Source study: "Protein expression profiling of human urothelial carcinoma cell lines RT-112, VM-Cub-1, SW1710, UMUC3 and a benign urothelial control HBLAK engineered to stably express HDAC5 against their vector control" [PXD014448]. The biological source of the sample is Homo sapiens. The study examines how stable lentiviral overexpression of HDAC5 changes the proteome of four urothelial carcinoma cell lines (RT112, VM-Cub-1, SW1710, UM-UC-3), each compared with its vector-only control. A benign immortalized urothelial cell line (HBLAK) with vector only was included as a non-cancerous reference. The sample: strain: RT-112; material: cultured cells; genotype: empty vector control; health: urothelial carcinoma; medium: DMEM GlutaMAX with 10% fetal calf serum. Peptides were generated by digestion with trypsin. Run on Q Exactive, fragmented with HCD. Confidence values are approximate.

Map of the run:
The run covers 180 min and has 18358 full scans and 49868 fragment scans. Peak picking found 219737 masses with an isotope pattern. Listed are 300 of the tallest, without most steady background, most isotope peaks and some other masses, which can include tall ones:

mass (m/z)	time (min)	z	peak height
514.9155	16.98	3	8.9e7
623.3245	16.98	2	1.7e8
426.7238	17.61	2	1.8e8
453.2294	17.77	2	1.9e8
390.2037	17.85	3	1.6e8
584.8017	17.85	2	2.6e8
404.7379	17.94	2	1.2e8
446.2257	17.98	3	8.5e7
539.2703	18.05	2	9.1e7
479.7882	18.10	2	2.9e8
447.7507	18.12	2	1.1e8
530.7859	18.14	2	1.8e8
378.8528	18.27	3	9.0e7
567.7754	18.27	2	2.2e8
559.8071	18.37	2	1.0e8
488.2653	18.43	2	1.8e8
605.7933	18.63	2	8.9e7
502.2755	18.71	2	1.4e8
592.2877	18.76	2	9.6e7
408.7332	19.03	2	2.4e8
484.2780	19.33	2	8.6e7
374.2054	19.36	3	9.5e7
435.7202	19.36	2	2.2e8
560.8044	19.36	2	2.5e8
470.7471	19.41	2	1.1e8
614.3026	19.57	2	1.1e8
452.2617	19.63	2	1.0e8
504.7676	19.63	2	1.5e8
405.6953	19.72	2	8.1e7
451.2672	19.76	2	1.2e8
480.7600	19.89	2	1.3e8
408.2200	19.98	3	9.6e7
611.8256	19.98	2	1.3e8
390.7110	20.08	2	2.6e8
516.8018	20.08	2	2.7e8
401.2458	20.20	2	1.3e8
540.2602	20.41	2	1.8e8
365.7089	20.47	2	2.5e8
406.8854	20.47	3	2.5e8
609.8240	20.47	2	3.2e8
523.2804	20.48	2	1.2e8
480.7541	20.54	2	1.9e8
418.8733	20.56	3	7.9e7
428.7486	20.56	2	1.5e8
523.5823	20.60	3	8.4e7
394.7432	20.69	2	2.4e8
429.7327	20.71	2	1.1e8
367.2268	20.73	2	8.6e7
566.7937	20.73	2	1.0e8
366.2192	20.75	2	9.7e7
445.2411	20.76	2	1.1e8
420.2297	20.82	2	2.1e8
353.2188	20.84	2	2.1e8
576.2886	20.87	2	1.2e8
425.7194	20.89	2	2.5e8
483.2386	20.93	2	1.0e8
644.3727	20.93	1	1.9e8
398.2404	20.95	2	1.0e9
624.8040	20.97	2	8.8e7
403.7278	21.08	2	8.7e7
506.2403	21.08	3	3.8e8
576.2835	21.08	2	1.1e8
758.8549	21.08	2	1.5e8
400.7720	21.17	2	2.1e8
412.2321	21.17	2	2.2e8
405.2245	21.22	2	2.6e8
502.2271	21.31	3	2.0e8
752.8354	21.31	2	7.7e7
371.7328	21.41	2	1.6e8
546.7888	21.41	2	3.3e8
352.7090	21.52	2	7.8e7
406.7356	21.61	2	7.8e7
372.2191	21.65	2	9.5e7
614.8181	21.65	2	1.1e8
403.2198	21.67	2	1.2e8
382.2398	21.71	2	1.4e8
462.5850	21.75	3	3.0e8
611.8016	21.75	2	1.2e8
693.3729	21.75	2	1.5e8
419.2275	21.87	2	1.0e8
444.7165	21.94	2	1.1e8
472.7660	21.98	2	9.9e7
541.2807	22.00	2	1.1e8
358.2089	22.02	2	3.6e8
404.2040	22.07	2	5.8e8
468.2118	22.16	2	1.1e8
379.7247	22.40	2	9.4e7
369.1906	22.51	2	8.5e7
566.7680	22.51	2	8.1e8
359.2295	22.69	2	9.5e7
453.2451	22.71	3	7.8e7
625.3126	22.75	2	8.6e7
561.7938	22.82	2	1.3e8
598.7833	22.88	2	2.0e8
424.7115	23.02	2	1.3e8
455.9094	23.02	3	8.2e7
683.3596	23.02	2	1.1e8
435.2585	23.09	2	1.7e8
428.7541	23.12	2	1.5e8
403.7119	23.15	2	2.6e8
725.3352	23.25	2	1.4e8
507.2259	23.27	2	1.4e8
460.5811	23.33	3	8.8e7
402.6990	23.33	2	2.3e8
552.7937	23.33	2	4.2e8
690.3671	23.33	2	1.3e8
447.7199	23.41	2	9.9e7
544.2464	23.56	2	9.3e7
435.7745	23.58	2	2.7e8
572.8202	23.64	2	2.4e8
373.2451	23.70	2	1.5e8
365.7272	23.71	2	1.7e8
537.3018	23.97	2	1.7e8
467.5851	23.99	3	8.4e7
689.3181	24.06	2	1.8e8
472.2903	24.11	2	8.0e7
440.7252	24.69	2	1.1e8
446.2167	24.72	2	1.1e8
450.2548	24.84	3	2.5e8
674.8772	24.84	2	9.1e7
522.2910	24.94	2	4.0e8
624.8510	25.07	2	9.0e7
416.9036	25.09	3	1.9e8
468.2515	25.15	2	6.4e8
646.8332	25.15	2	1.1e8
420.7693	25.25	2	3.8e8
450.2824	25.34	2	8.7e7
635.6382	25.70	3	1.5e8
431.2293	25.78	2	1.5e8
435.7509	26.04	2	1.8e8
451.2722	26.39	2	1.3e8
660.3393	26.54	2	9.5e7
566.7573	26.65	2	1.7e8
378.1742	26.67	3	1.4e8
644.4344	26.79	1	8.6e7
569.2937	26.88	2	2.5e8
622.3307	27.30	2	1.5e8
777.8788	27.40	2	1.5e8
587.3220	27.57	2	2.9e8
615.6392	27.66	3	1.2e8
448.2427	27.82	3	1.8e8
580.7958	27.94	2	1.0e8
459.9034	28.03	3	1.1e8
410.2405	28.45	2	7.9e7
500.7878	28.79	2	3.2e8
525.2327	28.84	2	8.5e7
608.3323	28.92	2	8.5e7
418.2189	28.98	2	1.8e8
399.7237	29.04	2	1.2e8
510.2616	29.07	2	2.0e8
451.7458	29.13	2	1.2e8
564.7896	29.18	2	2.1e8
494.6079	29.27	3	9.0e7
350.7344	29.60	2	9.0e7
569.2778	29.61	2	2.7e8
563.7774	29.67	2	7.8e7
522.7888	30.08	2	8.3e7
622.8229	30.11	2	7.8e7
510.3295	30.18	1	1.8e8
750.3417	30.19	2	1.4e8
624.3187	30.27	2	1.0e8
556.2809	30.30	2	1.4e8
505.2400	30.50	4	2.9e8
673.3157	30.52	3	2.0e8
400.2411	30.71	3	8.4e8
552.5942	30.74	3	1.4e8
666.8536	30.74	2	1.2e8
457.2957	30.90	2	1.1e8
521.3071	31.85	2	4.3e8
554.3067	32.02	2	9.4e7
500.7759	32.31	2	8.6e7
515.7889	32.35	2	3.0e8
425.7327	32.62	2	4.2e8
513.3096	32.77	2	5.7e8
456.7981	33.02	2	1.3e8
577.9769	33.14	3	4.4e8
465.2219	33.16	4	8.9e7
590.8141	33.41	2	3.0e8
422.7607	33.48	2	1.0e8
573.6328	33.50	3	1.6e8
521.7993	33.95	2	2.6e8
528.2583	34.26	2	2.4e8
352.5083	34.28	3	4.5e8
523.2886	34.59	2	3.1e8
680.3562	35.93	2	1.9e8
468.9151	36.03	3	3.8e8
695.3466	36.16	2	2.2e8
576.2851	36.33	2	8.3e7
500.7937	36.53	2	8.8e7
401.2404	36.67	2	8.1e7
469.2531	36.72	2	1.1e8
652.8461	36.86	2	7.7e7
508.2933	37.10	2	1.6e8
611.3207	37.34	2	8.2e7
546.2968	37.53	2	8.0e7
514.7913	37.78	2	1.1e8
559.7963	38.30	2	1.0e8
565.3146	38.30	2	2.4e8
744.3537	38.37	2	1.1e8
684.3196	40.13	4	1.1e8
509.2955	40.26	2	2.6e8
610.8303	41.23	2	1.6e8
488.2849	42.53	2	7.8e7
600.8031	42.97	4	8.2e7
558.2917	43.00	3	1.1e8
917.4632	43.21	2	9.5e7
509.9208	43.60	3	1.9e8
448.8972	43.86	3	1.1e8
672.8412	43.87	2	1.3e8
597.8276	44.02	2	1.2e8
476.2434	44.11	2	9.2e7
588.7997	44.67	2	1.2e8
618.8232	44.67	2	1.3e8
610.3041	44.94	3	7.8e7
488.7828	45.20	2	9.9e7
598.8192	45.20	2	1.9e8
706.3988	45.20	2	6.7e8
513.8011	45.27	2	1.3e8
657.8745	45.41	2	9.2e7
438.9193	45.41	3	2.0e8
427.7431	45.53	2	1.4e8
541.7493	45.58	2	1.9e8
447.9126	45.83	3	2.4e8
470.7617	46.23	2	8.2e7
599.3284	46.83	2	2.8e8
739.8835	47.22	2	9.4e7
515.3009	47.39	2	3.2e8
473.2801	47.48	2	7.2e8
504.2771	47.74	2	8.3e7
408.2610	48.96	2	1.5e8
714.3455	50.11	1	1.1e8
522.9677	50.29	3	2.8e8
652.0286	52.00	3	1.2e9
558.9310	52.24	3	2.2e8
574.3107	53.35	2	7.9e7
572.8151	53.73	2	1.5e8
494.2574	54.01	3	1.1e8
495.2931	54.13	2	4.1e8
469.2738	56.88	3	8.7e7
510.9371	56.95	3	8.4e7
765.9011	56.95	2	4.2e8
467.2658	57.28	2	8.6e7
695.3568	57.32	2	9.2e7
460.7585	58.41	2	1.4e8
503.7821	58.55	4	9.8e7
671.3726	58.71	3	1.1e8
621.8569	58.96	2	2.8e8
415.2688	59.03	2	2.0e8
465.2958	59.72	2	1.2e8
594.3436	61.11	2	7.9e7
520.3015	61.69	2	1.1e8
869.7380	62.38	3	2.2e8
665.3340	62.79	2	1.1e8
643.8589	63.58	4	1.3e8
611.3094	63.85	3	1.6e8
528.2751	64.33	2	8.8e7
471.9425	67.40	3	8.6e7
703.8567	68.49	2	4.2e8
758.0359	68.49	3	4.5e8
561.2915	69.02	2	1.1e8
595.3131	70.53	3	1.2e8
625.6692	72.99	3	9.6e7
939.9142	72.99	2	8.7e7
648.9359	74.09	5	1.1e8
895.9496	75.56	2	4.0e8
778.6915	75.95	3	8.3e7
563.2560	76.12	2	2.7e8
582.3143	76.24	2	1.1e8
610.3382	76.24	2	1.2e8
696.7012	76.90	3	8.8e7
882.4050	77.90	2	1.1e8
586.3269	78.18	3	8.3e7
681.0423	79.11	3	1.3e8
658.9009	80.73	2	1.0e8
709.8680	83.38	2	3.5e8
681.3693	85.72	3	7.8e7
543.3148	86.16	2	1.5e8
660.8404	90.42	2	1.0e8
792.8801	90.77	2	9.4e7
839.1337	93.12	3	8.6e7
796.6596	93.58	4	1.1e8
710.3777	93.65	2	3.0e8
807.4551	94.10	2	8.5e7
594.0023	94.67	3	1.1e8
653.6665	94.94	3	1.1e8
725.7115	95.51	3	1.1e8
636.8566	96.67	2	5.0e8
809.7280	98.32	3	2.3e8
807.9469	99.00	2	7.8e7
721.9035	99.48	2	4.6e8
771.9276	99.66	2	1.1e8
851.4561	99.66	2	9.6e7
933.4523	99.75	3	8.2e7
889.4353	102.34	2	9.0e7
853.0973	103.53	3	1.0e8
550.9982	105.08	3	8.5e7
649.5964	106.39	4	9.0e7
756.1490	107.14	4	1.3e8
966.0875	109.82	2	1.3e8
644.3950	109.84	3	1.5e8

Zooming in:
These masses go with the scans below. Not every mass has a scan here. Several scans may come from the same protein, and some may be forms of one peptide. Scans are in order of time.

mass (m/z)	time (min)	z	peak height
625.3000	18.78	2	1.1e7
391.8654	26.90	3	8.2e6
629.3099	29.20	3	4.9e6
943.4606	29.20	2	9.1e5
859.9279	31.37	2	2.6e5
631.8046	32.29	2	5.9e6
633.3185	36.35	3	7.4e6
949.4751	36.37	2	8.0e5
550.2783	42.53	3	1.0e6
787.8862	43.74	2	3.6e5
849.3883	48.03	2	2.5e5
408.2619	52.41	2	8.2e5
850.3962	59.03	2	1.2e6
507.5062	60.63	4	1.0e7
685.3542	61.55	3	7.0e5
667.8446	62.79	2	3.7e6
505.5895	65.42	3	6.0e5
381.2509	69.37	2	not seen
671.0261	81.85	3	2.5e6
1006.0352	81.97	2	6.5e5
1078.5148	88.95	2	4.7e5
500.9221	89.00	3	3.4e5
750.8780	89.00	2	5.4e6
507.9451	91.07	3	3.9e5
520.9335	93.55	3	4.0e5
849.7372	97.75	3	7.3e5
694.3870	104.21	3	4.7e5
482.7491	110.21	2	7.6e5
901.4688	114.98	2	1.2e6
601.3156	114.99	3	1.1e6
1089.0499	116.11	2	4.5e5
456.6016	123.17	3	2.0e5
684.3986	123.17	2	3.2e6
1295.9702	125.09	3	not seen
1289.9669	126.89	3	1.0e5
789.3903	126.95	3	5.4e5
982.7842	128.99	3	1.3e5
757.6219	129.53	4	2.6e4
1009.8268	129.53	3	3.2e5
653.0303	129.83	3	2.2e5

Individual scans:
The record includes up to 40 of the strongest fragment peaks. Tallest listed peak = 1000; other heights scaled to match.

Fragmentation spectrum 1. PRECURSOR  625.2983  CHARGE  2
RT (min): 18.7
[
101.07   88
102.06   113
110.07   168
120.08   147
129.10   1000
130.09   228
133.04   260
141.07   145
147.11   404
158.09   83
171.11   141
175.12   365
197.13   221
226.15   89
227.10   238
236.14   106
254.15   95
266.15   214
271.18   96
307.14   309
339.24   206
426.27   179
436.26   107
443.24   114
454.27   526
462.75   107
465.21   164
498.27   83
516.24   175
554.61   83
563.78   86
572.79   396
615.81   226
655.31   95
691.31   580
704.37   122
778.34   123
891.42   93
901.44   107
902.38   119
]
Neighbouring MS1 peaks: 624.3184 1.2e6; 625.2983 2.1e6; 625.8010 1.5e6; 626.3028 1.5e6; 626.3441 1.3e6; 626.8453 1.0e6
Peak assignments:
m/z 175.12: y_1 +R
m/z 443.24: b_4
m/z 158.09: y_1-17
m/z 141.07: b_2-18
m/z 101.07: imm(Q)
m/z 133.04: imm(C(cam))
Peptide call: TGRQVNC[Carbamidomethyl]QMR
Posterior probability: 60%
Source protein: Tudor domain-containing protein 7 (TDRD7, Q8NHU6), if the peptide is right

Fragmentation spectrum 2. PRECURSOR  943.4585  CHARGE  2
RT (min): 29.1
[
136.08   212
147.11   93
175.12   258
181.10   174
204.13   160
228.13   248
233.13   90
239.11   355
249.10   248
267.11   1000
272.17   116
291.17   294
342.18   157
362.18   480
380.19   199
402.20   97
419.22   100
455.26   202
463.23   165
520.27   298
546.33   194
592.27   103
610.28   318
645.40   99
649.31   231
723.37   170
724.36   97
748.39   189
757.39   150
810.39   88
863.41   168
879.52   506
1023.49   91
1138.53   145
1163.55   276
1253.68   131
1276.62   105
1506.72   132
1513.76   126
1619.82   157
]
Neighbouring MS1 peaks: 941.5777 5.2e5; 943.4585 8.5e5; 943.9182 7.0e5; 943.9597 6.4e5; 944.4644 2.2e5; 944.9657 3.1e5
Peak assignments:
m/z 147.11: y_1 +K
m/z 204.13: y_2 +G
m/z 291.17: y_3 +S
m/z 419.22: y_4 +Q
m/z 520.27: y_5 +T
m/z 649.31: y_6 +E
m/z 748.39: y_7 +V
m/z 863.41: y_8 +D
m/z 1163.55: y_11 +SNV
m/z 1276.62: y_12 +I
m/z 1506.72: y_14 +TE
m/z 1619.82: y_15 +L
m/z 267.11: b_2 +HE
m/z 380.19: b_3 +L
m/z 610.28: b_5 +TE
m/z 723.37: b_6 +I
m/z 810.39: b_7 +S
m/z 1138.53: b_10 +NVD
m/z 402.20: y_4-17
m/z 249.10: b_2-18
m/z 362.18: b_3-18
m/z 463.23: b_4-18
m/z 592.27: b_5-18
m/z 239.11: a_2
Peptide call: HELTEISNVDVETQSGK
Posterior probability: 99%
Source protein: Neuroblast differentiation-associated protein AHNAK (AHNAK, Q09666)

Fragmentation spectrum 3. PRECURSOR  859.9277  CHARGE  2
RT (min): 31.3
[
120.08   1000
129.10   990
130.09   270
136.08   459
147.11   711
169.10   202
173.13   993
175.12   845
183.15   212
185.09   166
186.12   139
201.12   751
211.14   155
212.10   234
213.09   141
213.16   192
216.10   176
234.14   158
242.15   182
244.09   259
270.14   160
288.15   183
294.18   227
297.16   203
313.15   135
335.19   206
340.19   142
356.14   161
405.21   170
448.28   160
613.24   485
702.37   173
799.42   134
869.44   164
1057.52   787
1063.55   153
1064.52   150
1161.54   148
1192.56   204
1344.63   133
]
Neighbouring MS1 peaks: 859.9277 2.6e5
Peak assignments:
m/z 147.11: y_1 +K
m/z 234.14: y_2 +S
m/z 335.19: y_3 +T
m/z 448.28: y_4 +L
m/z 799.42: y_7 +STY
m/z 1057.52: y_10 +GSN
m/z 201.12: b_2 +SL
m/z 288.15: b_3 +S
m/z 129.10: y_1-18
m/z 130.09: y_1-17
m/z 270.14: b_3-18
m/z 173.13: a_2
m/z 136.08: imm(Y)
Peptide call: SLSSSSIGSNSTYLTSK
Posterior probability: 99%
Source protein: Adhesion G-protein coupled receptor G6 (ADGRG6, Q86SQ4)

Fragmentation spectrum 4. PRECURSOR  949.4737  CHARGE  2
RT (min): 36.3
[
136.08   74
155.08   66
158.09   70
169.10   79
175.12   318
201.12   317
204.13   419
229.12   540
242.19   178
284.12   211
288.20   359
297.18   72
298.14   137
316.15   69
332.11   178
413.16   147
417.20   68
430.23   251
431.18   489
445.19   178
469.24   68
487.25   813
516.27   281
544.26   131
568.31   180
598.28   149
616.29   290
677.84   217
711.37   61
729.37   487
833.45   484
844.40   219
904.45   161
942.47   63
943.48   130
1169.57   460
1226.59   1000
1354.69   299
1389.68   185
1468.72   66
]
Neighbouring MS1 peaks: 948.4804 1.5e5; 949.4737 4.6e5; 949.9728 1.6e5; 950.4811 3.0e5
Peak assignments:
m/z 204.13: y_2 +GK
m/z 430.23: y_4 +PE
m/z 487.25: y_5 +G
m/z 616.29: y_6 +E
m/z 844.40: y_8 +DI
m/z 943.48: y_9 +V
m/z 1226.59: y_12 +GPE
m/z 1354.69: y_13 +K
m/z 677.84: y_13^2
m/z 229.12: b_2 +VE
m/z 316.15: b_3 +S
m/z 431.18: b_4 +D
m/z 544.26: b_5 +L
m/z 729.37: b_7 +KG
m/z 1169.57: b_11
m/z 1468.72: b_14 +IEG
m/z 469.24: y_5-18
m/z 598.28: y_6-18
m/z 298.14: b_3-18
m/z 413.16: b_4-18
m/z 711.37: b_7-18
m/z 201.12: a_2
m/z 516.27: a_5
m/z 155.08: internal GP
m/z 242.19: internal LK
m/z 284.12: internal GPE
m/z 332.11: internal ESD
m/z 445.19: internal ESDL
Peptide call: VESDLKGPEVDIEGPEGK
Posterior probability: 99%
Source protein: Neuroblast differentiation-associated protein AHNAK (AHNAK, Q09666)

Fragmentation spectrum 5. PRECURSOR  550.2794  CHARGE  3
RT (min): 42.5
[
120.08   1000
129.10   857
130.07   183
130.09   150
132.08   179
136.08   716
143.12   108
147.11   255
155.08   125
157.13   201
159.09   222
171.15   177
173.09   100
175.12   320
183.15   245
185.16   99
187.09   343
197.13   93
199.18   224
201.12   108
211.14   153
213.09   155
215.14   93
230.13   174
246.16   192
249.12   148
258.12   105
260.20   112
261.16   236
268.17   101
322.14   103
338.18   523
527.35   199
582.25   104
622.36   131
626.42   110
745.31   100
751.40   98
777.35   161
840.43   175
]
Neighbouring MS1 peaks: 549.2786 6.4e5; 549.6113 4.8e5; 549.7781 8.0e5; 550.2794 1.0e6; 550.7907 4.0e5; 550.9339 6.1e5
Peak assignments:
m/z 175.12: y_1 +R
m/z 338.18: y_2 +Y
m/z 582.25: y_4 +ED
m/z 745.31: y_5 +Y
m/z 211.14: b_2 +LP
m/z 183.15: a_2
m/z 120.08: imm(F)
m/z 136.08: imm(Y)
Peptide call: LPLKDSFTYEDYR isolated at M+2
Posterior probability: 70%
Source protein: Actin-histidine N-methyltransferase (SETD3, Q86TU7), if the peptide is right

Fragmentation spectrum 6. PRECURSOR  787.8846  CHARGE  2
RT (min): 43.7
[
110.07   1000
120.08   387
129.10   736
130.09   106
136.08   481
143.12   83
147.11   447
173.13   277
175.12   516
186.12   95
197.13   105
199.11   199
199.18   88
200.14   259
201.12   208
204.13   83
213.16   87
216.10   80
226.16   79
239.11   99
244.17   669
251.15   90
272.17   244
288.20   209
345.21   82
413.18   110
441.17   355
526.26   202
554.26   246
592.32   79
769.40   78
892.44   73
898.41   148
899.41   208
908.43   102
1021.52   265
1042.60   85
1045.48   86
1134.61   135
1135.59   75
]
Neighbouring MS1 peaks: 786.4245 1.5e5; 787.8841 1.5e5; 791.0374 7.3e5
Peak assignments:
m/z 147.11: y_1 +K
m/z 244.17: y_2 +P
m/z 345.21: y_3 +T
m/z 908.43: y_8
m/z 1021.52: y_9 +I
m/z 1134.61: y_10 +L
m/z 441.17: b_4
m/z 554.26: b_5 +L
m/z 898.41: b_8 +IC[Carbamidomethyl]A
m/z 1045.48: b_9 +F
m/z 129.10: y_1-18
m/z 130.09: y_1-17
m/z 226.16: y_2-18
m/z 413.18: a_4
m/z 526.26: a_5
m/z 199.11: internal TP
m/z 216.10: internal NT
m/z 239.11: internal TH
m/z 251.15: internal HL
m/z 110.07: imm(H)
m/z 120.08: imm(F)
Peptide call: DSTHLIC[Carbamidomethyl]AFANTPK
Posterior probability: 99%
Source protein: DNA repair protein XRCC1 (XRCC1, P18887)

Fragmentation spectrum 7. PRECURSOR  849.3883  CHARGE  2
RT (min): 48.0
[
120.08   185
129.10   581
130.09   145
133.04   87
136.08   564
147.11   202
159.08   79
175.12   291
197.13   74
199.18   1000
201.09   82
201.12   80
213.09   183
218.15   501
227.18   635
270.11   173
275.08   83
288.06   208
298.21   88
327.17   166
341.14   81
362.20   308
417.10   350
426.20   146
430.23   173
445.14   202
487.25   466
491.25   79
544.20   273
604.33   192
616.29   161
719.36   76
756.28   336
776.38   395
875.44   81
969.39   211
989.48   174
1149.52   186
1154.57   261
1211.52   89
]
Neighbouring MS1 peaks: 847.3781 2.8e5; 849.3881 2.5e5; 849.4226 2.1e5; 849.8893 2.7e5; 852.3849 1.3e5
Peak assignments:
m/z 147.11: y_1 +K
m/z 218.15: y_2 +A
m/z 430.23: y_4 +PD
m/z 487.25: y_5 +G
m/z 616.29: y_6 +E
m/z 1154.57: y_11
m/z 445.14: b_4
m/z 544.20: b_5 +V
m/z 756.28: b_7 +PD
m/z 969.39: b_9 +VN
m/z 1211.52: b_11 +IE
m/z 129.10: y_1-18
m/z 130.09: y_1-17
m/z 201.12: y_2-17
m/z 270.11: internal GPD
m/z 341.14: internal GPDA
m/z 426.20: internal PDVN
Peptide call: M[Oxidation]D[Dehydrated]AEVPDVNIEGPDAK
Posterior probability: 65%
Other possibilities: M[Oxidation]DAE[Dehydrated]VPDVNIEGPDAK 20%
The site of the modification is ambiguous.
Source protein: Neuroblast differentiation-associated protein AHNAK (AHNAK, Q09666)

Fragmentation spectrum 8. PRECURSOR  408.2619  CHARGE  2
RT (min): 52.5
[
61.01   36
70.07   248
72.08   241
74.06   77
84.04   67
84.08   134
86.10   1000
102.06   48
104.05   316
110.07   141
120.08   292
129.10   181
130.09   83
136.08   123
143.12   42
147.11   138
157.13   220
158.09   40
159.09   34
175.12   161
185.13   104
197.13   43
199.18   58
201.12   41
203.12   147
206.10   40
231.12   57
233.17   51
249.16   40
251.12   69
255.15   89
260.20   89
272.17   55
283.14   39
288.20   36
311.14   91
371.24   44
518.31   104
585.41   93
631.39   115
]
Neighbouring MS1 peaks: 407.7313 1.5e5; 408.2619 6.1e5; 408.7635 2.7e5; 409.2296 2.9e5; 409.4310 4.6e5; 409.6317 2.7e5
Peak assignments:
m/z 175.12: y_1 +R
m/z 272.17: y_2 +P
m/z 371.24: y_3 +V
m/z 518.31: y_4 +F
m/z 631.39: y_5 +L
m/z 185.13: b_2 +AL
m/z 158.09: y_1-17
m/z 255.15: y_2-17
m/z 157.13: a_2
m/z 197.13: internal VP
m/z 70.07: imm(P)
m/z 72.08: imm(V)
m/z 86.10: imm(L/I)
m/z 120.08: imm(F)
Peptide call: ALLFVPR
Posterior probability: 90%
Source protein: Heat shock protein HSP 90-alpha (HSP90AA1, P07900) (or a close relative)

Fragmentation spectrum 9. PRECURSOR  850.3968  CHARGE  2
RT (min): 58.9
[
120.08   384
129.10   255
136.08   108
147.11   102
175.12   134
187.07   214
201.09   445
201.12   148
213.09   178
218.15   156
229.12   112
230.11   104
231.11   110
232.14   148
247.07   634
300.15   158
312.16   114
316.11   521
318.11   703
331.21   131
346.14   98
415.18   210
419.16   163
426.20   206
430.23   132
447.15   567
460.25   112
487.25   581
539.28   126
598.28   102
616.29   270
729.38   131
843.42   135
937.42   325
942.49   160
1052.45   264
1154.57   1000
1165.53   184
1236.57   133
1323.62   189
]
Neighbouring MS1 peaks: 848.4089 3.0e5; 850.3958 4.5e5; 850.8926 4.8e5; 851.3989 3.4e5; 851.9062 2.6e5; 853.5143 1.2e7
Peak assignments:
m/z 147.11: y_1 +K
m/z 218.15: y_2 +A
m/z 430.23: y_4 +PD
m/z 487.25: y_5 +G
m/z 616.29: y_6 +E
m/z 729.38: y_7 +I
m/z 843.42: y_8 +N
m/z 942.49: y_9 +V
m/z 1154.57: y_11 +PD
m/z 247.07: b_2 +MD
m/z 318.11: b_3 +A
m/z 447.15: b_4 +E
m/z 129.10: y_1-18
m/z 201.12: y_2-17
m/z 598.28: y_6-18
m/z 419.16: a_4
m/z 187.07: internal DA
m/z 201.09: internal AE
m/z 213.09: internal PD
m/z 229.12: internal EV
m/z 300.15: internal AEV
m/z 312.16: internal VPD
m/z 316.11: internal DAE
m/z 415.18: internal DAEV
m/z 426.20: internal PDVN
m/z 539.28: internal PDVNI
Peptide call: MDAEVPDVNIEGPDAK
Posterior probability: 99%
Source protein: Neuroblast differentiation-associated protein AHNAK (AHNAK, Q09666)

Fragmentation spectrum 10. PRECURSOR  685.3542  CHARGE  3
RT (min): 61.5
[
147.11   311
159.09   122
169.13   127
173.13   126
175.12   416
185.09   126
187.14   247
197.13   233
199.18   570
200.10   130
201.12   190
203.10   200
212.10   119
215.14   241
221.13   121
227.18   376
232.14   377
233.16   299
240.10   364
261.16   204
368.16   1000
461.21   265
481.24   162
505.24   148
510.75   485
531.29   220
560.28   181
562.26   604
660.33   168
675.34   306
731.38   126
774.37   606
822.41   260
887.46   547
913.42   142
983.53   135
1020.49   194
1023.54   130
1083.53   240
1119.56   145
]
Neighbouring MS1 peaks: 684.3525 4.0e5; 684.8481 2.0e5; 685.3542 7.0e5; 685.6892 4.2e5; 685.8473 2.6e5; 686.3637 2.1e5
Peak assignments:
m/z 175.12: y_1 +R
m/z 232.14: y_2 +G
m/z 505.24: y_5 +TGD
m/z 562.26: y_6 +G
m/z 675.34: y_7 +L
m/z 822.41: y_8 +F
m/z 197.13: b_2 +VP
m/z 1020.49: b_9
m/z 510.75: b_9^2
m/z 1119.56: b_10 +V
m/z 560.28: b_10^2
m/z 887.46: b_8-18
m/z 169.13: a_2
Peptide call: VPGLHHTYDVLFLGTGDGR
Posterior probability: 99%
Source protein: Semaphorin-4B (SEMA4B, Q9NPR2)

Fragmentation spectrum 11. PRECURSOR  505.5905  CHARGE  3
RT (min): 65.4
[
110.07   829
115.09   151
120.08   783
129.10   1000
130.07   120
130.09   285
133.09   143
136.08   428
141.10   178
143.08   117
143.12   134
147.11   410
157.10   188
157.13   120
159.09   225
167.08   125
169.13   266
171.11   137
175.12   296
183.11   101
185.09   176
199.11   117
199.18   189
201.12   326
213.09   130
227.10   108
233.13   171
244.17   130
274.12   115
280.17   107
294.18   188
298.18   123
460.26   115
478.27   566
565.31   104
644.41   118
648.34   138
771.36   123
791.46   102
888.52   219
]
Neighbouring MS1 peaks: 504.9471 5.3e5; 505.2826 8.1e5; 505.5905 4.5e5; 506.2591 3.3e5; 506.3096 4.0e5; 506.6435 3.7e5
Peak assignments:
m/z 147.11: y_1 +K
m/z 648.34: y_5
m/z 129.10: y_1-18
m/z 130.09: y_1-17
m/z 141.10: a_2
m/z 159.09: imm(W)
Peptide call: APDVEGQGLDWSLK
Posterior probability: 60%
Source protein: Neuroblast differentiation-associated protein AHNAK (AHNAK, Q09666), if the peptide is right

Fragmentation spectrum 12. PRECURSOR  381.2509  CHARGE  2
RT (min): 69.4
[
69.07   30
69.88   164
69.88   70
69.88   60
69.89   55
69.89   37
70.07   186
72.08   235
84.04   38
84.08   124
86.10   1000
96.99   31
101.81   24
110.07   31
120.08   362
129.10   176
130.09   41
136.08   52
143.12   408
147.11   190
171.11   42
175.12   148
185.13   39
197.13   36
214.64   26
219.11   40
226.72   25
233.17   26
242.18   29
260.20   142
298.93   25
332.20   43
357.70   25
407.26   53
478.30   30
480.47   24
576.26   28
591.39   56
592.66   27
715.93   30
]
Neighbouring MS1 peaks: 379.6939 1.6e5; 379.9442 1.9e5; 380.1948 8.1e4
Peak assignments:
m/z 147.11: y_1 +K
m/z 260.20: y_2 +L
m/z 407.26: y_3 +F
m/z 478.30: y_4 +A
m/z 591.39: y_5 +L
m/z 171.11: b_2 +GL
m/z 129.10: y_1-18
m/z 130.09: y_1-17
m/z 242.18: y_2-18
m/z 143.12: a_2
m/z 185.13: internal LA
m/z 219.11: internal AF
m/z 332.20: internal LAF
m/z 84.08: imm(K-17)
m/z 86.10: imm(L/I)
m/z 120.08: imm(F)
Peptide call: GLLAFLK
Posterior probability: 99%
Source protein: 1-acyl-sn-glycerol-3-phosphate acyltransferase gamma (AGPAT3, Q9NRZ7)

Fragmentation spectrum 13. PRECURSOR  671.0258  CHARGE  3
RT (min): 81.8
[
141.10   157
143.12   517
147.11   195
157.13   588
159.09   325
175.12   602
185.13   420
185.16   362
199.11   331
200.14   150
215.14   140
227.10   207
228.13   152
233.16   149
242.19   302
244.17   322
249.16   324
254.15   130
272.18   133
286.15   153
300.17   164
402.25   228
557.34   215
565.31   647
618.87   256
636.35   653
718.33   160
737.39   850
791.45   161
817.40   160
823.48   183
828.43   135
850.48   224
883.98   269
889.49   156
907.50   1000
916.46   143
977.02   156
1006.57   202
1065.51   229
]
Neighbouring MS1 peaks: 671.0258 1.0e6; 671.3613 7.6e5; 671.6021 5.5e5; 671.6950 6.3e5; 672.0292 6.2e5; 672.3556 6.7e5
Peak assignments:
m/z 175.12: y_1 +R
m/z 402.25: y_3 +VQ
m/z 565.31: y_4 +Y
m/z 636.35: y_5 +A
m/z 737.39: y_6 +T
m/z 850.48: y_7 +L
m/z 907.50: y_8 +G
m/z 1006.57: y_9 +V
m/z 185.13: b_2 +AI
m/z 286.15: y_2-17
m/z 889.49: y_8-18
m/z 157.13: a_2
m/z 200.14: internal VQ-28
m/z 215.14: internal LT
m/z 228.13: internal VQ
Peptide call: AIFTTGQGASAVGLTAYVQR
Posterior probability: 90%
Source protein: DNA replication licensing factor MCM2 (MCM2, P49736)

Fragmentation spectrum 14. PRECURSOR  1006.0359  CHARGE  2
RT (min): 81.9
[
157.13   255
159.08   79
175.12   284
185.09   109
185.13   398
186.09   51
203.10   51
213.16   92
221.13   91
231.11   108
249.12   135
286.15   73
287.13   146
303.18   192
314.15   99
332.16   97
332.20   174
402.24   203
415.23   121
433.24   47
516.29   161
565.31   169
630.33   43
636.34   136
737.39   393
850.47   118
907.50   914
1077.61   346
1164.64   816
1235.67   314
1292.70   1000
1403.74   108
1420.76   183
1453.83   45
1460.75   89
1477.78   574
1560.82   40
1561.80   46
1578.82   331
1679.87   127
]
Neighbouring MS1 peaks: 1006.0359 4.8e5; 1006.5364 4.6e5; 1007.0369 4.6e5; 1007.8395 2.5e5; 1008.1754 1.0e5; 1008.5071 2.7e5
Same neutral mass as scan 13, at another charge and at about the same time. Recurring here: that scan's b_2, y_1, y_3, y_4, y_5, y_6, y_7 and y_8.
Peak assignments:
m/z 175.12: y_1 +R
m/z 303.18: y_2 +Q
m/z 402.24: y_3 +V
m/z 565.31: y_4 +Y
m/z 636.34: y_5 +A
m/z 737.39: y_6 +T
m/z 850.47: y_7 +L
m/z 907.50: y_8 +G
m/z 1077.61: y_10 +AV
m/z 1164.64: y_11 +S
m/z 1235.67: y_12 +A
m/z 1292.70: y_13 +G
m/z 1420.76: y_14 +Q
m/z 1477.78: y_15 +G
m/z 1578.82: y_16 +T
m/z 1679.87: y_17 +T
m/z 185.13: b_2 +AI
m/z 332.20: b_3 +F
m/z 433.24: b_4 +T
m/z 286.15: y_2-17
m/z 1460.75: y_15-17
m/z 1560.82: y_16-18
m/z 1561.80: y_16-17
m/z 415.23: b_4-18
m/z 157.13: a_2
m/z 159.08: internal TG
m/z 185.09: internal TT-18
m/z 186.09: internal GQ
m/z 203.10: internal TT
m/z 221.13: internal FT-28
m/z 231.11: internal FT-18
m/z 249.12: internal FT
m/z 287.13: internal TGQ
Peptide call: AIFTTGQGASAVGLTAYVQR
Posterior probability: 99%
Source protein: DNA replication licensing factor MCM2 (MCM2, P49736)

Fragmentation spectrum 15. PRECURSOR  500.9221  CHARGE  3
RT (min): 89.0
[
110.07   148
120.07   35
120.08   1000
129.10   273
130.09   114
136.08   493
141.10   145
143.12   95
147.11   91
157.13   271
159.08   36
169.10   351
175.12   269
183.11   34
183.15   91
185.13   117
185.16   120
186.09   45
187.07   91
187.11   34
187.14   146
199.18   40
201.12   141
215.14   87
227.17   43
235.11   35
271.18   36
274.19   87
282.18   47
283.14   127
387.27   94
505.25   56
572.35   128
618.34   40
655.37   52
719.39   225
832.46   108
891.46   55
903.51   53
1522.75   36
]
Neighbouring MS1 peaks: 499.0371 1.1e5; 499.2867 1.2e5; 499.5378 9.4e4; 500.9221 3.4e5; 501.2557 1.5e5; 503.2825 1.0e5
Peak assignments:
m/z 175.12: y_1 +R
m/z 274.19: y_2 +V
m/z 387.27: y_3 +I
m/z 572.35: y_5 +GQ
m/z 891.46: y_8 +GDF
m/z 185.13: b_2 +AI
m/z 157.13: a_2
m/z 186.09: internal GQ
m/z 120.08: imm(F)
m/z 136.08: imm(Y)
Peptide call: AIYFDGDFGQIVR
Posterior probability: 99%
Source protein: Elongation factor G, mitochondrial (GFM1, Q96RP9)

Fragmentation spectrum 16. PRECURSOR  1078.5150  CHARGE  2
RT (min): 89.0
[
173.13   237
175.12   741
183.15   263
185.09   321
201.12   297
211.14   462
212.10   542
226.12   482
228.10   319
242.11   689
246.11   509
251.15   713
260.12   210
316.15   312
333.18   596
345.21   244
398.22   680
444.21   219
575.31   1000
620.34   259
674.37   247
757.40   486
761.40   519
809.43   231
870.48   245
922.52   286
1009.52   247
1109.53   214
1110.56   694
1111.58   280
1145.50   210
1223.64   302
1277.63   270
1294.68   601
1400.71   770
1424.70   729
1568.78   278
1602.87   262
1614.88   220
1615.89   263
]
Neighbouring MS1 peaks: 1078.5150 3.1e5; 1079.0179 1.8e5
Peak assignments:
m/z 333.18: y_3 +GEK
m/z 575.31: y_5 +LE
m/z 674.37: y_6 +V
m/z 761.40: y_7 +S
m/z 1009.52: y_9 +TF
m/z 1110.56: y_10 +T
m/z 1223.64: y_11 +L
m/z 1294.68: y_12 +A
m/z 1568.78: y_15 +GGC[Carbamidomethyl]
m/z 246.11: b_3 +SAS
m/z 316.15: y_3-17
m/z 444.21: y_4-18
m/z 228.10: b_3-18
Peptide call: SASLDNGGC[Carbamidomethyl]ALTTFSVLEGEK
Posterior probability: 99%
Source protein: Sterol O-acyltransferase 1 (SOAT1, P35610)

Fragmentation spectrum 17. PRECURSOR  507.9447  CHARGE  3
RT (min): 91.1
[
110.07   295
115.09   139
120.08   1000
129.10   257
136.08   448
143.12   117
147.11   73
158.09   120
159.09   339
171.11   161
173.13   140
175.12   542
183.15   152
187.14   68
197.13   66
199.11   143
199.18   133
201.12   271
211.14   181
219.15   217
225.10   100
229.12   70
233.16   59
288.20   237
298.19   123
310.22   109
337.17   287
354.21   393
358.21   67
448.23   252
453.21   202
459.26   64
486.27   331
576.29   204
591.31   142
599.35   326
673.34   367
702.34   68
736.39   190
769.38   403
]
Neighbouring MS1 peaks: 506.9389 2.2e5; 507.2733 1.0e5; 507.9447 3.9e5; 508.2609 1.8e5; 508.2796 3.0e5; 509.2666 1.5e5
Peak assignments:
m/z 175.12: y_1 +R
m/z 448.23: y_3 +SW
m/z 576.29: y_4 +Q
m/z 673.34: y_5 +P
m/z 337.17: y_5^2
m/z 229.12: b_2 +DL
m/z 453.21: b_4 +SH
m/z 736.39: b_7 +ILG
m/z 158.09: y_1-17
m/z 201.12: a_2
m/z 110.07: imm(H)
m/z 159.09: imm(W)
Peptide call: DLSHILGIPQSWR
Posterior probability: 99%
Source protein: E3 ubiquitin-protein ligase RNF213 (RNF213, Q63HN8)

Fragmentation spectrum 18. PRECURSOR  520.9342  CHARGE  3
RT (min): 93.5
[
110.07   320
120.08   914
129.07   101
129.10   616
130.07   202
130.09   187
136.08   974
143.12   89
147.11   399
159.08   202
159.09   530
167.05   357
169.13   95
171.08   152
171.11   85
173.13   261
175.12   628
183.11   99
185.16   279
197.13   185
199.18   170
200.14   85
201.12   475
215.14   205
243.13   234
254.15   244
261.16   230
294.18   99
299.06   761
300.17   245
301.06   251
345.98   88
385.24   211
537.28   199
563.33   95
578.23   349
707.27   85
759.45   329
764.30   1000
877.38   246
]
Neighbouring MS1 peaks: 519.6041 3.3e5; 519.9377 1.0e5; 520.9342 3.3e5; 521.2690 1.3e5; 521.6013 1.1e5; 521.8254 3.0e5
Peak assignments:
m/z 175.12: y_1 +R
m/z 578.23: y_4 +NC[Carbamidomethyl]E
m/z 707.27: y_5 +E
m/z 764.30: y_6 +G
m/z 877.38: y_7 +I
m/z 159.08: b_2 +AS
m/z 385.24: b_4 +IL
m/z 254.15: b_3-18
m/z 159.09: imm(W)
Peptide call: ASILWLIGENC[Carbamidomethyl]ER
Posterior probability: 99%
Source protein: AP-3 complex subunit beta-1 (AP3B1, O00203)

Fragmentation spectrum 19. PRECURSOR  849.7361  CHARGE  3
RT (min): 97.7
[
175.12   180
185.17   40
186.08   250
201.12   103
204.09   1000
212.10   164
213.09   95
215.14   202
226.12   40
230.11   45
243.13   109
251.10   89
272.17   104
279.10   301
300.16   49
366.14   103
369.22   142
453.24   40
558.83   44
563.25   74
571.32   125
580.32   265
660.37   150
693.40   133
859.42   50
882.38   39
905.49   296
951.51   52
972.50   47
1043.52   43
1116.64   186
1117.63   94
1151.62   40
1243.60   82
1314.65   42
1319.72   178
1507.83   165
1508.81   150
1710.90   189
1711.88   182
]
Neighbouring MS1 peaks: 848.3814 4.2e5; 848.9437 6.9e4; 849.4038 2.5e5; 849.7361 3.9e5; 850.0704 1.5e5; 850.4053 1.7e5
Peak assignments: none made
Peptide call: none found

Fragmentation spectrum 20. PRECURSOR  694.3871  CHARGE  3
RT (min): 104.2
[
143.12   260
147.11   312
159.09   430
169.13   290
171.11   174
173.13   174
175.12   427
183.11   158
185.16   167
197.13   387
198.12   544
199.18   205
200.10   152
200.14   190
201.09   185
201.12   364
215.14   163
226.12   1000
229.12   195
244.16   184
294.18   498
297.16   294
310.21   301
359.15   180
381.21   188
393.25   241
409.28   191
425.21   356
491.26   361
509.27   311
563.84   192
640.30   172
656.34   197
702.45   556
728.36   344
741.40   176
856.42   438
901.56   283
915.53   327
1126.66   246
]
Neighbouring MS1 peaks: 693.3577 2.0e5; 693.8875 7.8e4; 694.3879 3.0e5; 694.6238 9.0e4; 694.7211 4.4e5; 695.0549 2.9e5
Peak assignments:
m/z 147.11: y_1 +K
m/z 294.18: y_2 +F
m/z 393.25: y_3 +V
m/z 197.13: y_3^2
m/z 702.45: y_6 +PVL
m/z 901.56: y_8 +AQ
m/z 1126.66: y_10 +PQ
m/z 563.84: y_10^2
m/z 226.12: b_2 +[Carbamidomethyl]-AP
m/z 509.27: b_5 +PSV
m/z 656.34: b_6 +F
m/z 856.42: b_8 +AE
m/z 491.26: b_5-18
m/z 198.12: a_2
m/z 200.10: internal QA
m/z 201.09: internal AE
m/z 201.12: internal EV-28
m/z 229.12: internal EV
m/z 297.16: internal PQA
m/z 310.21: internal PVL
m/z 381.21: internal PPSV
m/z 409.28: internal PVLV
m/z 425.21: internal PQAQ
Peptide call: [Carbamidomethyl]-APPSVFAEVPQAQPVLVFK
Posterior probability: 70%
Source protein: Aspartate aminotransferase, cytoplasmic (GOT1, P17174), if the peptide is right

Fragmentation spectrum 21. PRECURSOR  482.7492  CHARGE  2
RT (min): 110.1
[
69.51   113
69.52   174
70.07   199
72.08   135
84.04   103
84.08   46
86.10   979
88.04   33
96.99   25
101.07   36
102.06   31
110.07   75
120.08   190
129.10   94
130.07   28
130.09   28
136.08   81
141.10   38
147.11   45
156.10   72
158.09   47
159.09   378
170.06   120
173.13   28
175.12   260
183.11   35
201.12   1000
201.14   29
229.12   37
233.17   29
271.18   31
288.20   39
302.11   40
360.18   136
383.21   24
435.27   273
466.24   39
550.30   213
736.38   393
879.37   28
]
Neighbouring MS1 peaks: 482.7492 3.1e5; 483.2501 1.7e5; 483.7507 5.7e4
Peak assignments:
m/z 175.12: y_1 +R
m/z 288.20: y_2 +L
m/z 435.27: y_3 +F
m/z 550.30: y_4 +D
m/z 736.38: y_5 +W
m/z 229.12: b_2 +DI
m/z 158.09: y_1-17
m/z 271.18: y_2-17
m/z 360.18: y_5-17^2
m/z 88.04: a_1
m/z 201.12: a_2
m/z 302.11: internal WD
m/z 86.10: imm(L/I)
m/z 120.08: imm(F)
m/z 159.09: imm(W)
Peptide call: DIWDFLR
Posterior probability: 99%
Source protein: FAD synthase (FLAD1, Q8NFF5)

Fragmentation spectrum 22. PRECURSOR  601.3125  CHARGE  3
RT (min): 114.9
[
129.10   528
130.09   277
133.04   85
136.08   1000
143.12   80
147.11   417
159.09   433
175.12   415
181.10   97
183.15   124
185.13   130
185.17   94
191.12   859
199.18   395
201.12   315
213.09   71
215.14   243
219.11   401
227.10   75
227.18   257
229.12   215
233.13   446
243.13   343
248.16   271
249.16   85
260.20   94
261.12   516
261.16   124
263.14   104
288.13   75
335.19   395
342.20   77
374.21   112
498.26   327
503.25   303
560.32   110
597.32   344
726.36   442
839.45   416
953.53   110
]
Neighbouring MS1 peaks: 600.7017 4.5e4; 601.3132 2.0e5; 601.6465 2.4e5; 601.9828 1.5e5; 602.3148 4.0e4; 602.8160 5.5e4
Peak assignments:
m/z 147.11: y_1 +K
m/z 248.16: y_2 +T
m/z 335.19: y_3 +S
m/z 498.26: y_4 +Y
m/z 597.32: y_5 +V
m/z 726.36: y_6 +E
m/z 839.45: y_7 +L
m/z 219.11: b_2 +AF
m/z 129.10: y_1-18
m/z 130.09: y_1-17
m/z 159.09: y_3-18^2
m/z 191.12: a_2
m/z 199.18: internal IL-28
m/z 201.12: internal EV-28
m/z 215.14: internal LE-28
m/z 227.10: internal EP
m/z 227.18: internal IL
m/z 229.12: internal EV
m/z 233.13: internal PY-28
m/z 243.13: internal LE
m/z 261.12: internal PY
m/z 263.14: internal VY
m/z 342.20: internal LEV
m/z 374.21: internal PYL
m/z 503.25: internal EPYL
m/z 136.08: imm(Y)
Peptide call: AFEPYLEILEVYSTK
Posterior probability: 99%
Source protein: Sphingosine-1-phosphate lyase 1 (SGPL1, O95470)

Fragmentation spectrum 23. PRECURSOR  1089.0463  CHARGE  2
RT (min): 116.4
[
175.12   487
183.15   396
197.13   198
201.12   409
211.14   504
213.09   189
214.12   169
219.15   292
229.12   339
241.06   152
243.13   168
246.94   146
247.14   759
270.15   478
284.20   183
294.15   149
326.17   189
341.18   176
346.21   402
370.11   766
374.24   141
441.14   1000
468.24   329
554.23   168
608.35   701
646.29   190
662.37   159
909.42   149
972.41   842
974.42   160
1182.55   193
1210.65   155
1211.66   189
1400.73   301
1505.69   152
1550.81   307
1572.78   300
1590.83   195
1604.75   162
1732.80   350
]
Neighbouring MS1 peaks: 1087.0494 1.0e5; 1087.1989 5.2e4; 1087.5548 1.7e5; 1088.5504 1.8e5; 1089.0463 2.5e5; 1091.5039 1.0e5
Peak assignments:
m/z 175.12: y_1 +R
m/z 662.37: y_6
m/z 1400.73: y_12
m/z 1572.78: y_14 +GD
m/z 1732.80: y_15 +C[Carbamidomethyl]
m/z 247.14: b_2 +FV
m/z 346.21: b_3 +V
m/z 219.15: a_2
Peptide call: FVVVC[Carbamidomethyl]GDGEYIIYTAMALR
Posterior probability: 90%
Source protein: Coatomer subunit beta' (COPB2, P35606)

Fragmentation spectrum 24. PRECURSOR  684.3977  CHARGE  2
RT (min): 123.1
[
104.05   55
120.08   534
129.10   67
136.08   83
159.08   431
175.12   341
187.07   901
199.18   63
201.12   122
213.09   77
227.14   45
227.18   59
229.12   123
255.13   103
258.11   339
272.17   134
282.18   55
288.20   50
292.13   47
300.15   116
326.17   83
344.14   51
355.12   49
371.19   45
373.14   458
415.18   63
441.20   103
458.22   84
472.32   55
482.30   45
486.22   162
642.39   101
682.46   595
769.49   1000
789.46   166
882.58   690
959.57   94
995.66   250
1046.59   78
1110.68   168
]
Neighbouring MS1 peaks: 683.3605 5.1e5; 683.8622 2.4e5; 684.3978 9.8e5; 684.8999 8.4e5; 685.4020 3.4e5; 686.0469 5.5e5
Peak assignments:
m/z 175.12: y_1 +R
m/z 288.20: y_2 +L
m/z 472.32: y_4 +AL
m/z 682.46: y_6 +PL
m/z 769.49: y_7 +S
m/z 882.58: y_8 +L
m/z 995.66: y_9 +L
m/z 1110.68: y_10 +D
m/z 187.07: b_2 +DA
m/z 258.11: b_3 +A
m/z 373.14: b_4 +D
m/z 486.22: b_5 +L
m/z 355.12: b_4-18
m/z 159.08: a_2
m/z 458.22: a_5
m/z 199.18: internal LL-28
m/z 201.12: internal LS
m/z 227.18: internal LL
m/z 229.12: internal DL
m/z 282.18: internal PLA
m/z 300.15: internal ADL
m/z 371.19: internal AADL
Peptide call: DAADLLSPLALLR
Posterior probability: 99%
Source protein: Major facilitator superfamily domain-containing protein 10 (MFSD10, Q14728)

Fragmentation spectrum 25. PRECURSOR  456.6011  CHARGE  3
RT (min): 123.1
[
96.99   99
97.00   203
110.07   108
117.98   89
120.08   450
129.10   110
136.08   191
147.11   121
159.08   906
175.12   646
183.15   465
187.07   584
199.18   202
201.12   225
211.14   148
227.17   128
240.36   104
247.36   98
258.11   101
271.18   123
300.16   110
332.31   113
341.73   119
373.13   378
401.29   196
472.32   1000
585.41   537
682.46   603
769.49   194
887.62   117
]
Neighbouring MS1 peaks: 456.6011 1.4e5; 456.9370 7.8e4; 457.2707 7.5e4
The same neutral mass as scan 24, at another charge and at about the same time. Recurring here: that scan's b_2, b_3, b_4, y_1, y_4, y_6 and y_7.
Peak assignments:
m/z 175.12: y_1 +R
m/z 401.29: y_3 +LL
m/z 472.32: y_4 +A
m/z 585.41: y_5 +L
m/z 682.46: y_6 +P
m/z 341.73: y_6^2
m/z 769.49: y_7 +S
m/z 187.07: b_2 +DA
m/z 258.11: b_3 +A
m/z 373.13: b_4 +D
m/z 271.18: y_2-17
m/z 159.08: a_2
m/z 183.15: internal PL-28
m/z 199.18: internal LL-28
m/z 201.12: internal LS
m/z 211.14: internal PL
m/z 227.17: internal LL
m/z 300.16: internal ADL
Peptide call: DAADLLSPLALLR
Posterior probability: 99%
Source protein: Major facilitator superfamily domain-containing protein 10 (MFSD10, Q14728)

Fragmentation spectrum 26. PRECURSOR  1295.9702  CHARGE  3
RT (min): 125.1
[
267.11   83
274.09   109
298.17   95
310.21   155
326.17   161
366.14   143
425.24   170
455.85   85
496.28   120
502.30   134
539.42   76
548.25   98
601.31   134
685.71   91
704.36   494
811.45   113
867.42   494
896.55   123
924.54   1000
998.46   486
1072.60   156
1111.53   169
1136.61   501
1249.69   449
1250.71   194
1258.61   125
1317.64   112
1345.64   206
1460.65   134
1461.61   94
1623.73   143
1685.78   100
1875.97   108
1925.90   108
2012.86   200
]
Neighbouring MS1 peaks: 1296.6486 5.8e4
Peak assignments:
m/z 502.30: y_4
m/z 704.36: y_6 +SD
m/z 867.42: y_7 +Y
m/z 998.46: y_8 +M
m/z 1111.53: y_9 +L
m/z 1258.61: y_10 +F
m/z 1345.64: y_11 +S
m/z 1460.65: y_12 +D
m/z 1623.73: y_13 +Y
m/z 601.31: b_5
m/z 811.45: b_7 +PI
m/z 924.54: b_8 +I
m/z 1136.61: b_10 +PD
m/z 1249.69: b_11 +I
m/z 298.17: internal SIP
m/z 310.21: internal PIV
m/z 326.17: internal IPD
m/z 425.24: internal PIVD
m/z 496.28: internal PIVDA
Peptide call: RPM[Oxidation]SIPIIPDIPIVDAQSGEDYDSFLMYSDDVLR isolated at M+2
Posterior probability: 85%
Source protein: Integrin beta-4 (ITGB4, P16144)

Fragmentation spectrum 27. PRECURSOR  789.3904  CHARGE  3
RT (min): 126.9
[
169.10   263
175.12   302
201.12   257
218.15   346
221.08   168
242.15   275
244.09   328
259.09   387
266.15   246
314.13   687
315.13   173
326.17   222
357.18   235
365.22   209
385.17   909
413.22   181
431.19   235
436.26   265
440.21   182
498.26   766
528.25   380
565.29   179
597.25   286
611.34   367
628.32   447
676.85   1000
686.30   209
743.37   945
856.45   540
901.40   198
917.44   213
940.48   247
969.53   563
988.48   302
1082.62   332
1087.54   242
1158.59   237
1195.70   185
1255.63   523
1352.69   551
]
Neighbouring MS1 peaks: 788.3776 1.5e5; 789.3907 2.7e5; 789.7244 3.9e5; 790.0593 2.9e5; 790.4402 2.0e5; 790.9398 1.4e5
Peak assignments:
m/z 218.15: y_2 +AK
m/z 365.22: y_3 +F
m/z 436.26: y_4 +A
m/z 565.29: y_5 +E
m/z 940.48: y_8 +DLF
m/z 1087.54: y_9 +F
m/z 1158.59: y_10 +A
m/z 1255.63: y_11 +P
m/z 628.32: y_11^2
m/z 1352.69: y_12 +P
m/z 676.85: y_12^2
m/z 259.09: b_2 +EE
m/z 686.30: b_6
m/z 901.40: b_8 +SQ
m/z 201.12: y_2-17
m/z 597.25: b_5-18
m/z 266.15: internal PPA
m/z 315.13: internal QDA
m/z 357.18: internal IQD
m/z 413.22: internal PPAF
m/z 431.19: internal PAFD
m/z 528.25: internal PPAFD
Peptide call: EEIQDASQLPPAFDLFEAFAK
Posterior probability: 99%
Source protein: Histone-lysine N-methyltransferase SMYD3 (SMYD3, Q9H7B4)

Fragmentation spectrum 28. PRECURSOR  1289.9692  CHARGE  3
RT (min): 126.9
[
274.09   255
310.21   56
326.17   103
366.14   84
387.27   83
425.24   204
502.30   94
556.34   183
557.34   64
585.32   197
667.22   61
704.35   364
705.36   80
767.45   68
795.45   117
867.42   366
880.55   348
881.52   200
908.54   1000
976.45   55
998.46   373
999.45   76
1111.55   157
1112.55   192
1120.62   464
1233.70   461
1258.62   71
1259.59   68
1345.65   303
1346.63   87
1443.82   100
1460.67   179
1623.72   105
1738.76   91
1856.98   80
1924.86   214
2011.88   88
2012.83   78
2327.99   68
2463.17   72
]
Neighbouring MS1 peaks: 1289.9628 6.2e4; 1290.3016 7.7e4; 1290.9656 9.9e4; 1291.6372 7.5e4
Peak assignments:
m/z 387.27: y_3 +VLR
m/z 502.30: y_4 +D
m/z 704.35: y_6 +SD
m/z 867.42: y_7 +Y
m/z 998.46: y_8 +M
m/z 1111.55: y_9 +L
m/z 1258.62: y_10 +F
m/z 1345.65: y_11 +S
m/z 1460.67: y_12 +D
m/z 1623.72: y_13 +Y
m/z 1738.76: y_14 +D
m/z 1924.86: y_16 +GE
m/z 2011.88: y_17 +S
m/z 585.32: b_5
m/z 795.45: b_7 +PI
m/z 908.54: b_8 +I
m/z 1120.62: b_10 +PD
m/z 1233.70: b_11 +I
m/z 1443.82: b_13 +PI
m/z 310.21: internal PIV
m/z 326.17: internal IPD
m/z 425.24: internal PIVD
m/z 1112.55: y_9 13C
Peptide call: RPMSIPIIPDIPIVDAQSGEDYDSFLMYSDDVLR
Posterior probability: 99%
Source protein: Integrin beta-4 (ITGB4, P16144)

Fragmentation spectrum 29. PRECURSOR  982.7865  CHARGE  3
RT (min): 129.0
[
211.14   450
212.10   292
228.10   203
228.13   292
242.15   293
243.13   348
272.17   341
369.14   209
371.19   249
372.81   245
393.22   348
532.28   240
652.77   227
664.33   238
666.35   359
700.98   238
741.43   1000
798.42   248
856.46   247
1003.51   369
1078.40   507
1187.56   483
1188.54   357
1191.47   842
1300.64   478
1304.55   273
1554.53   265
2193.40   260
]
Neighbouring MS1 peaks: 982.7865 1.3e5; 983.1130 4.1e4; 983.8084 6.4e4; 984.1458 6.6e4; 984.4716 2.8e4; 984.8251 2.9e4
Peak assignments:
m/z 393.22: y_3 +FAR
m/z 798.42: y_6 +EYI
m/z 1187.56: y_9 +C[Carbamidomethyl]QT
m/z 1300.64: y_10 +L
m/z 1078.40: b_8
m/z 1191.47: b_9 +I
m/z 1304.55: b_10 +L
m/z 652.77: b_10^2
Peptide call: DLC[Carbamidomethyl]RDEC[Carbamidomethyl]EILENVLC[Carbamidomethyl]QTEYIFAR
Posterior probability: 90%
Source protein: Inactive tyrosine-protein kinase transmembrane receptor ROR1 (ROR1, Q01973)

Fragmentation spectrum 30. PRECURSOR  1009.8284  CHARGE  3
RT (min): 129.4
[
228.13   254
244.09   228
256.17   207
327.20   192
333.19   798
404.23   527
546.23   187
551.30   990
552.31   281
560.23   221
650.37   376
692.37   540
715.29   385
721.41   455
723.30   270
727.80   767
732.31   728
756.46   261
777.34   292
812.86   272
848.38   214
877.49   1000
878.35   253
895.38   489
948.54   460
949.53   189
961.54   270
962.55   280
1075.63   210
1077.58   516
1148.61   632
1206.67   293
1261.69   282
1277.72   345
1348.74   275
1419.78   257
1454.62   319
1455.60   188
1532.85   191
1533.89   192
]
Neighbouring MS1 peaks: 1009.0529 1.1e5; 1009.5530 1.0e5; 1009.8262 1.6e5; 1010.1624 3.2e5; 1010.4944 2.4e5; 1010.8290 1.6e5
Peak assignments:
m/z 333.19: y_2 +WK
m/z 404.23: y_3 +A
m/z 551.30: y_4 +F
m/z 650.37: y_5 +V
m/z 721.41: y_6 +A
m/z 877.49: y_8 +GV
m/z 948.54: y_9 +A
m/z 1077.58: y_10 +E
m/z 1148.61: y_11 +A
m/z 1261.69: y_12 +L
m/z 732.31: b_6
m/z 895.38: b_7 +Y
m/z 1454.62: b_12
m/z 715.29: b_6-17
m/z 878.35: b_7-17
m/z 228.13: internal NI
m/z 244.09: internal NE
m/z 256.17: internal AAL
m/z 327.20: internal AAAL
Peptide call: WSAC[Carbamidomethyl]NIYSTQNEVAAALAEAGVAVFAWK
Posterior probability: 90%
Source protein: S-adenosylhomocysteine hydrolase-like protein 1 (AHCYL1, O43865)

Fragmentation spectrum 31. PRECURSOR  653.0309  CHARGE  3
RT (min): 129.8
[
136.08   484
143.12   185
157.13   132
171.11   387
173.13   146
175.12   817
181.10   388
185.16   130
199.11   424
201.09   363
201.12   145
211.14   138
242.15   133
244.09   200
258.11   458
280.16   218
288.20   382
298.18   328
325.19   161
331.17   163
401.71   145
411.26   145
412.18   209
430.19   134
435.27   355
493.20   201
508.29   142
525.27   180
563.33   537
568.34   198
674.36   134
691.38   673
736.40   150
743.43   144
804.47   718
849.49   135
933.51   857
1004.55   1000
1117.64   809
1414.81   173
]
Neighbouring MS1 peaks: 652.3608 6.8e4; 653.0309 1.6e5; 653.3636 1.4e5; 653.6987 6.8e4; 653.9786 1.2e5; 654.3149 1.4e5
Peak assignments:
m/z 175.12: y_1 +R
m/z 288.20: y_2 +L
m/z 435.27: y_3 +F
m/z 563.33: y_4 +Q
m/z 691.38: y_5 +Q
m/z 804.47: y_6 +L
m/z 933.51: y_7 +E
m/z 1004.55: y_8 +A
m/z 1117.64: y_9 +I
m/z 1414.81: y_12 +PTV
m/z 258.11: b_3 +GAE
m/z 430.19: b_5 +AT
m/z 674.36: y_5-17
m/z 412.18: b_5-18
m/z 525.27: b_6-18
m/z 171.11: internal PT-28
m/z 173.13: internal TV-28
m/z 181.10: internal PT-18
m/z 199.11: internal PT
m/z 201.09: internal AE
m/z 201.12: internal TV
m/z 211.14: internal LP
m/z 242.15: internal LQ
m/z 280.16: internal PTV-18
m/z 298.18: internal PTV
m/z 411.26: internal LPTV
Peptide call: GAEATLPTVIAELQQFLR
Posterior probability: 99%
Source protein: GPI ethanolamine phosphate transferase 3, catalytic subunit (PIGO, Q8TEQ8)

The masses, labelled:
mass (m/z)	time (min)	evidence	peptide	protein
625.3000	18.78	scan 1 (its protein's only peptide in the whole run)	TGRQVNC[Carbamidomethyl]QMR (uncertain)	TDRD7, if the peptide is right (rests on one peptide)
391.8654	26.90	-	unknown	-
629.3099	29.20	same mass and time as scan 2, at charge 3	HELTEISNVDVETQSGK	AHNAK
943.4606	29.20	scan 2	HELTEISNVDVETQSGK	AHNAK
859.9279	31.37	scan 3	SLSSSSIGSNSTYLTSK	ADGRG6
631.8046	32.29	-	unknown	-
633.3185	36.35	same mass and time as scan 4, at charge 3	VESDLKGPEVDIEGPEGK	AHNAK
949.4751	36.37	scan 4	VESDLKGPEVDIEGPEGK	AHNAK
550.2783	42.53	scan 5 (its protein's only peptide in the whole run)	LPLKDSFTYEDYR isolated at M+2 (uncertain)	SETD3, if the peptide is right (rests on one peptide)
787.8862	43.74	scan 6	DSTHLIC[Carbamidomethyl]AFANTPK	XRCC1
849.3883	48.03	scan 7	M[Oxidation]D[Dehydrated]AEVPDVNIEGPDAK (site uncertain)	AHNAK
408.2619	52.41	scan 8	ALLFVPR	HSP90AA1 (or a close relative)
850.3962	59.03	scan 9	MDAEVPDVNIEGPDAK	AHNAK
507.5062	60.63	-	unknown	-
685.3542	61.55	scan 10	VPGLHHTYDVLFLGTGDGR	SEMA4B
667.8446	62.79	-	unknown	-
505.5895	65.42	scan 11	APDVEGQGLDWSLK (uncertain)	AHNAK, if the peptide is right
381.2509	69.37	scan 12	GLLAFLK	AGPAT3
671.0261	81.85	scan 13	AIFTTGQGASAVGLTAYVQR	MCM2
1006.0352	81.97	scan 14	AIFTTGQGASAVGLTAYVQR	MCM2
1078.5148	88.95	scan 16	SASLDNGGC[Carbamidomethyl]ALTTFSVLEGEK	SOAT1
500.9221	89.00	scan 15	AIYFDGDFGQIVR	GFM1
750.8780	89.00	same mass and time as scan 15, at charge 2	AIYFDGDFGQIVR	GFM1
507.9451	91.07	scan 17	DLSHILGIPQSWR	RNF213
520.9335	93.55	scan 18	ASILWLIGENC[Carbamidomethyl]ER	AP3B1
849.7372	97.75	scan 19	unknown	-
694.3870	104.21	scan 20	[Carbamidomethyl]-APPSVFAEVPQAQPVLVFK (uncertain)	GOT1, if the peptide is right
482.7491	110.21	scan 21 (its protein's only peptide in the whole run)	DIWDFLR	FLAD1 (rests on one peptide)
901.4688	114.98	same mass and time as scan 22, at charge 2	AFEPYLEILEVYSTK	SGPL1
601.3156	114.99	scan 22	AFEPYLEILEVYSTK	SGPL1
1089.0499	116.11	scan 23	FVVVC[Carbamidomethyl]GDGEYIIYTAMALR	COPB2
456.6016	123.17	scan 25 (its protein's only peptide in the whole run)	DAADLLSPLALLR	MFSD10 (rests on one peptide)
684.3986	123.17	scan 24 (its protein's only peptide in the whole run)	DAADLLSPLALLR	MFSD10 (rests on one peptide)
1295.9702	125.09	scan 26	RPM[Oxidation]SIPIIPDIPIVDAQSGEDYDSFLMYSDDVLR isolated at M+2	ITGB4
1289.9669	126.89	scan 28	RPMSIPIIPDIPIVDAQSGEDYDSFLMYSDDVLR	ITGB4
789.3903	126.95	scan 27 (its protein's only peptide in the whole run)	EEIQDASQLPPAFDLFEAFAK	SMYD3 (rests on one peptide)
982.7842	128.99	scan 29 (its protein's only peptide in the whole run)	DLC[Carbamidomethyl]RDEC[Carbamidomethyl]EILENVLC[Carbamidomethyl]QTEYIFAR	ROR1 (rests on one peptide)
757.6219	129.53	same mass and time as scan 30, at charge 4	WSAC[Carbamidomethyl]NIYSTQNEVAAALAEAGVAVFAWK	AHCYL1
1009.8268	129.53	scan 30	WSAC[Carbamidomethyl]NIYSTQNEVAAALAEAGVAVFAWK	AHCYL1
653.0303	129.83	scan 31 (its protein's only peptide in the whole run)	GAEATLPTVIAELQQFLR	PIGO (rests on one peptide)

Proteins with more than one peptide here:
- Scans 2, 4, 7 and 9: 3 peptides of Neuroblast differentiation-associated protein AHNAK (AHNAK, Q09666). These scans cover residues 187-203, 1418-1433 and 4484-4501 of its 5890 residues. Scan 11 may belong here too.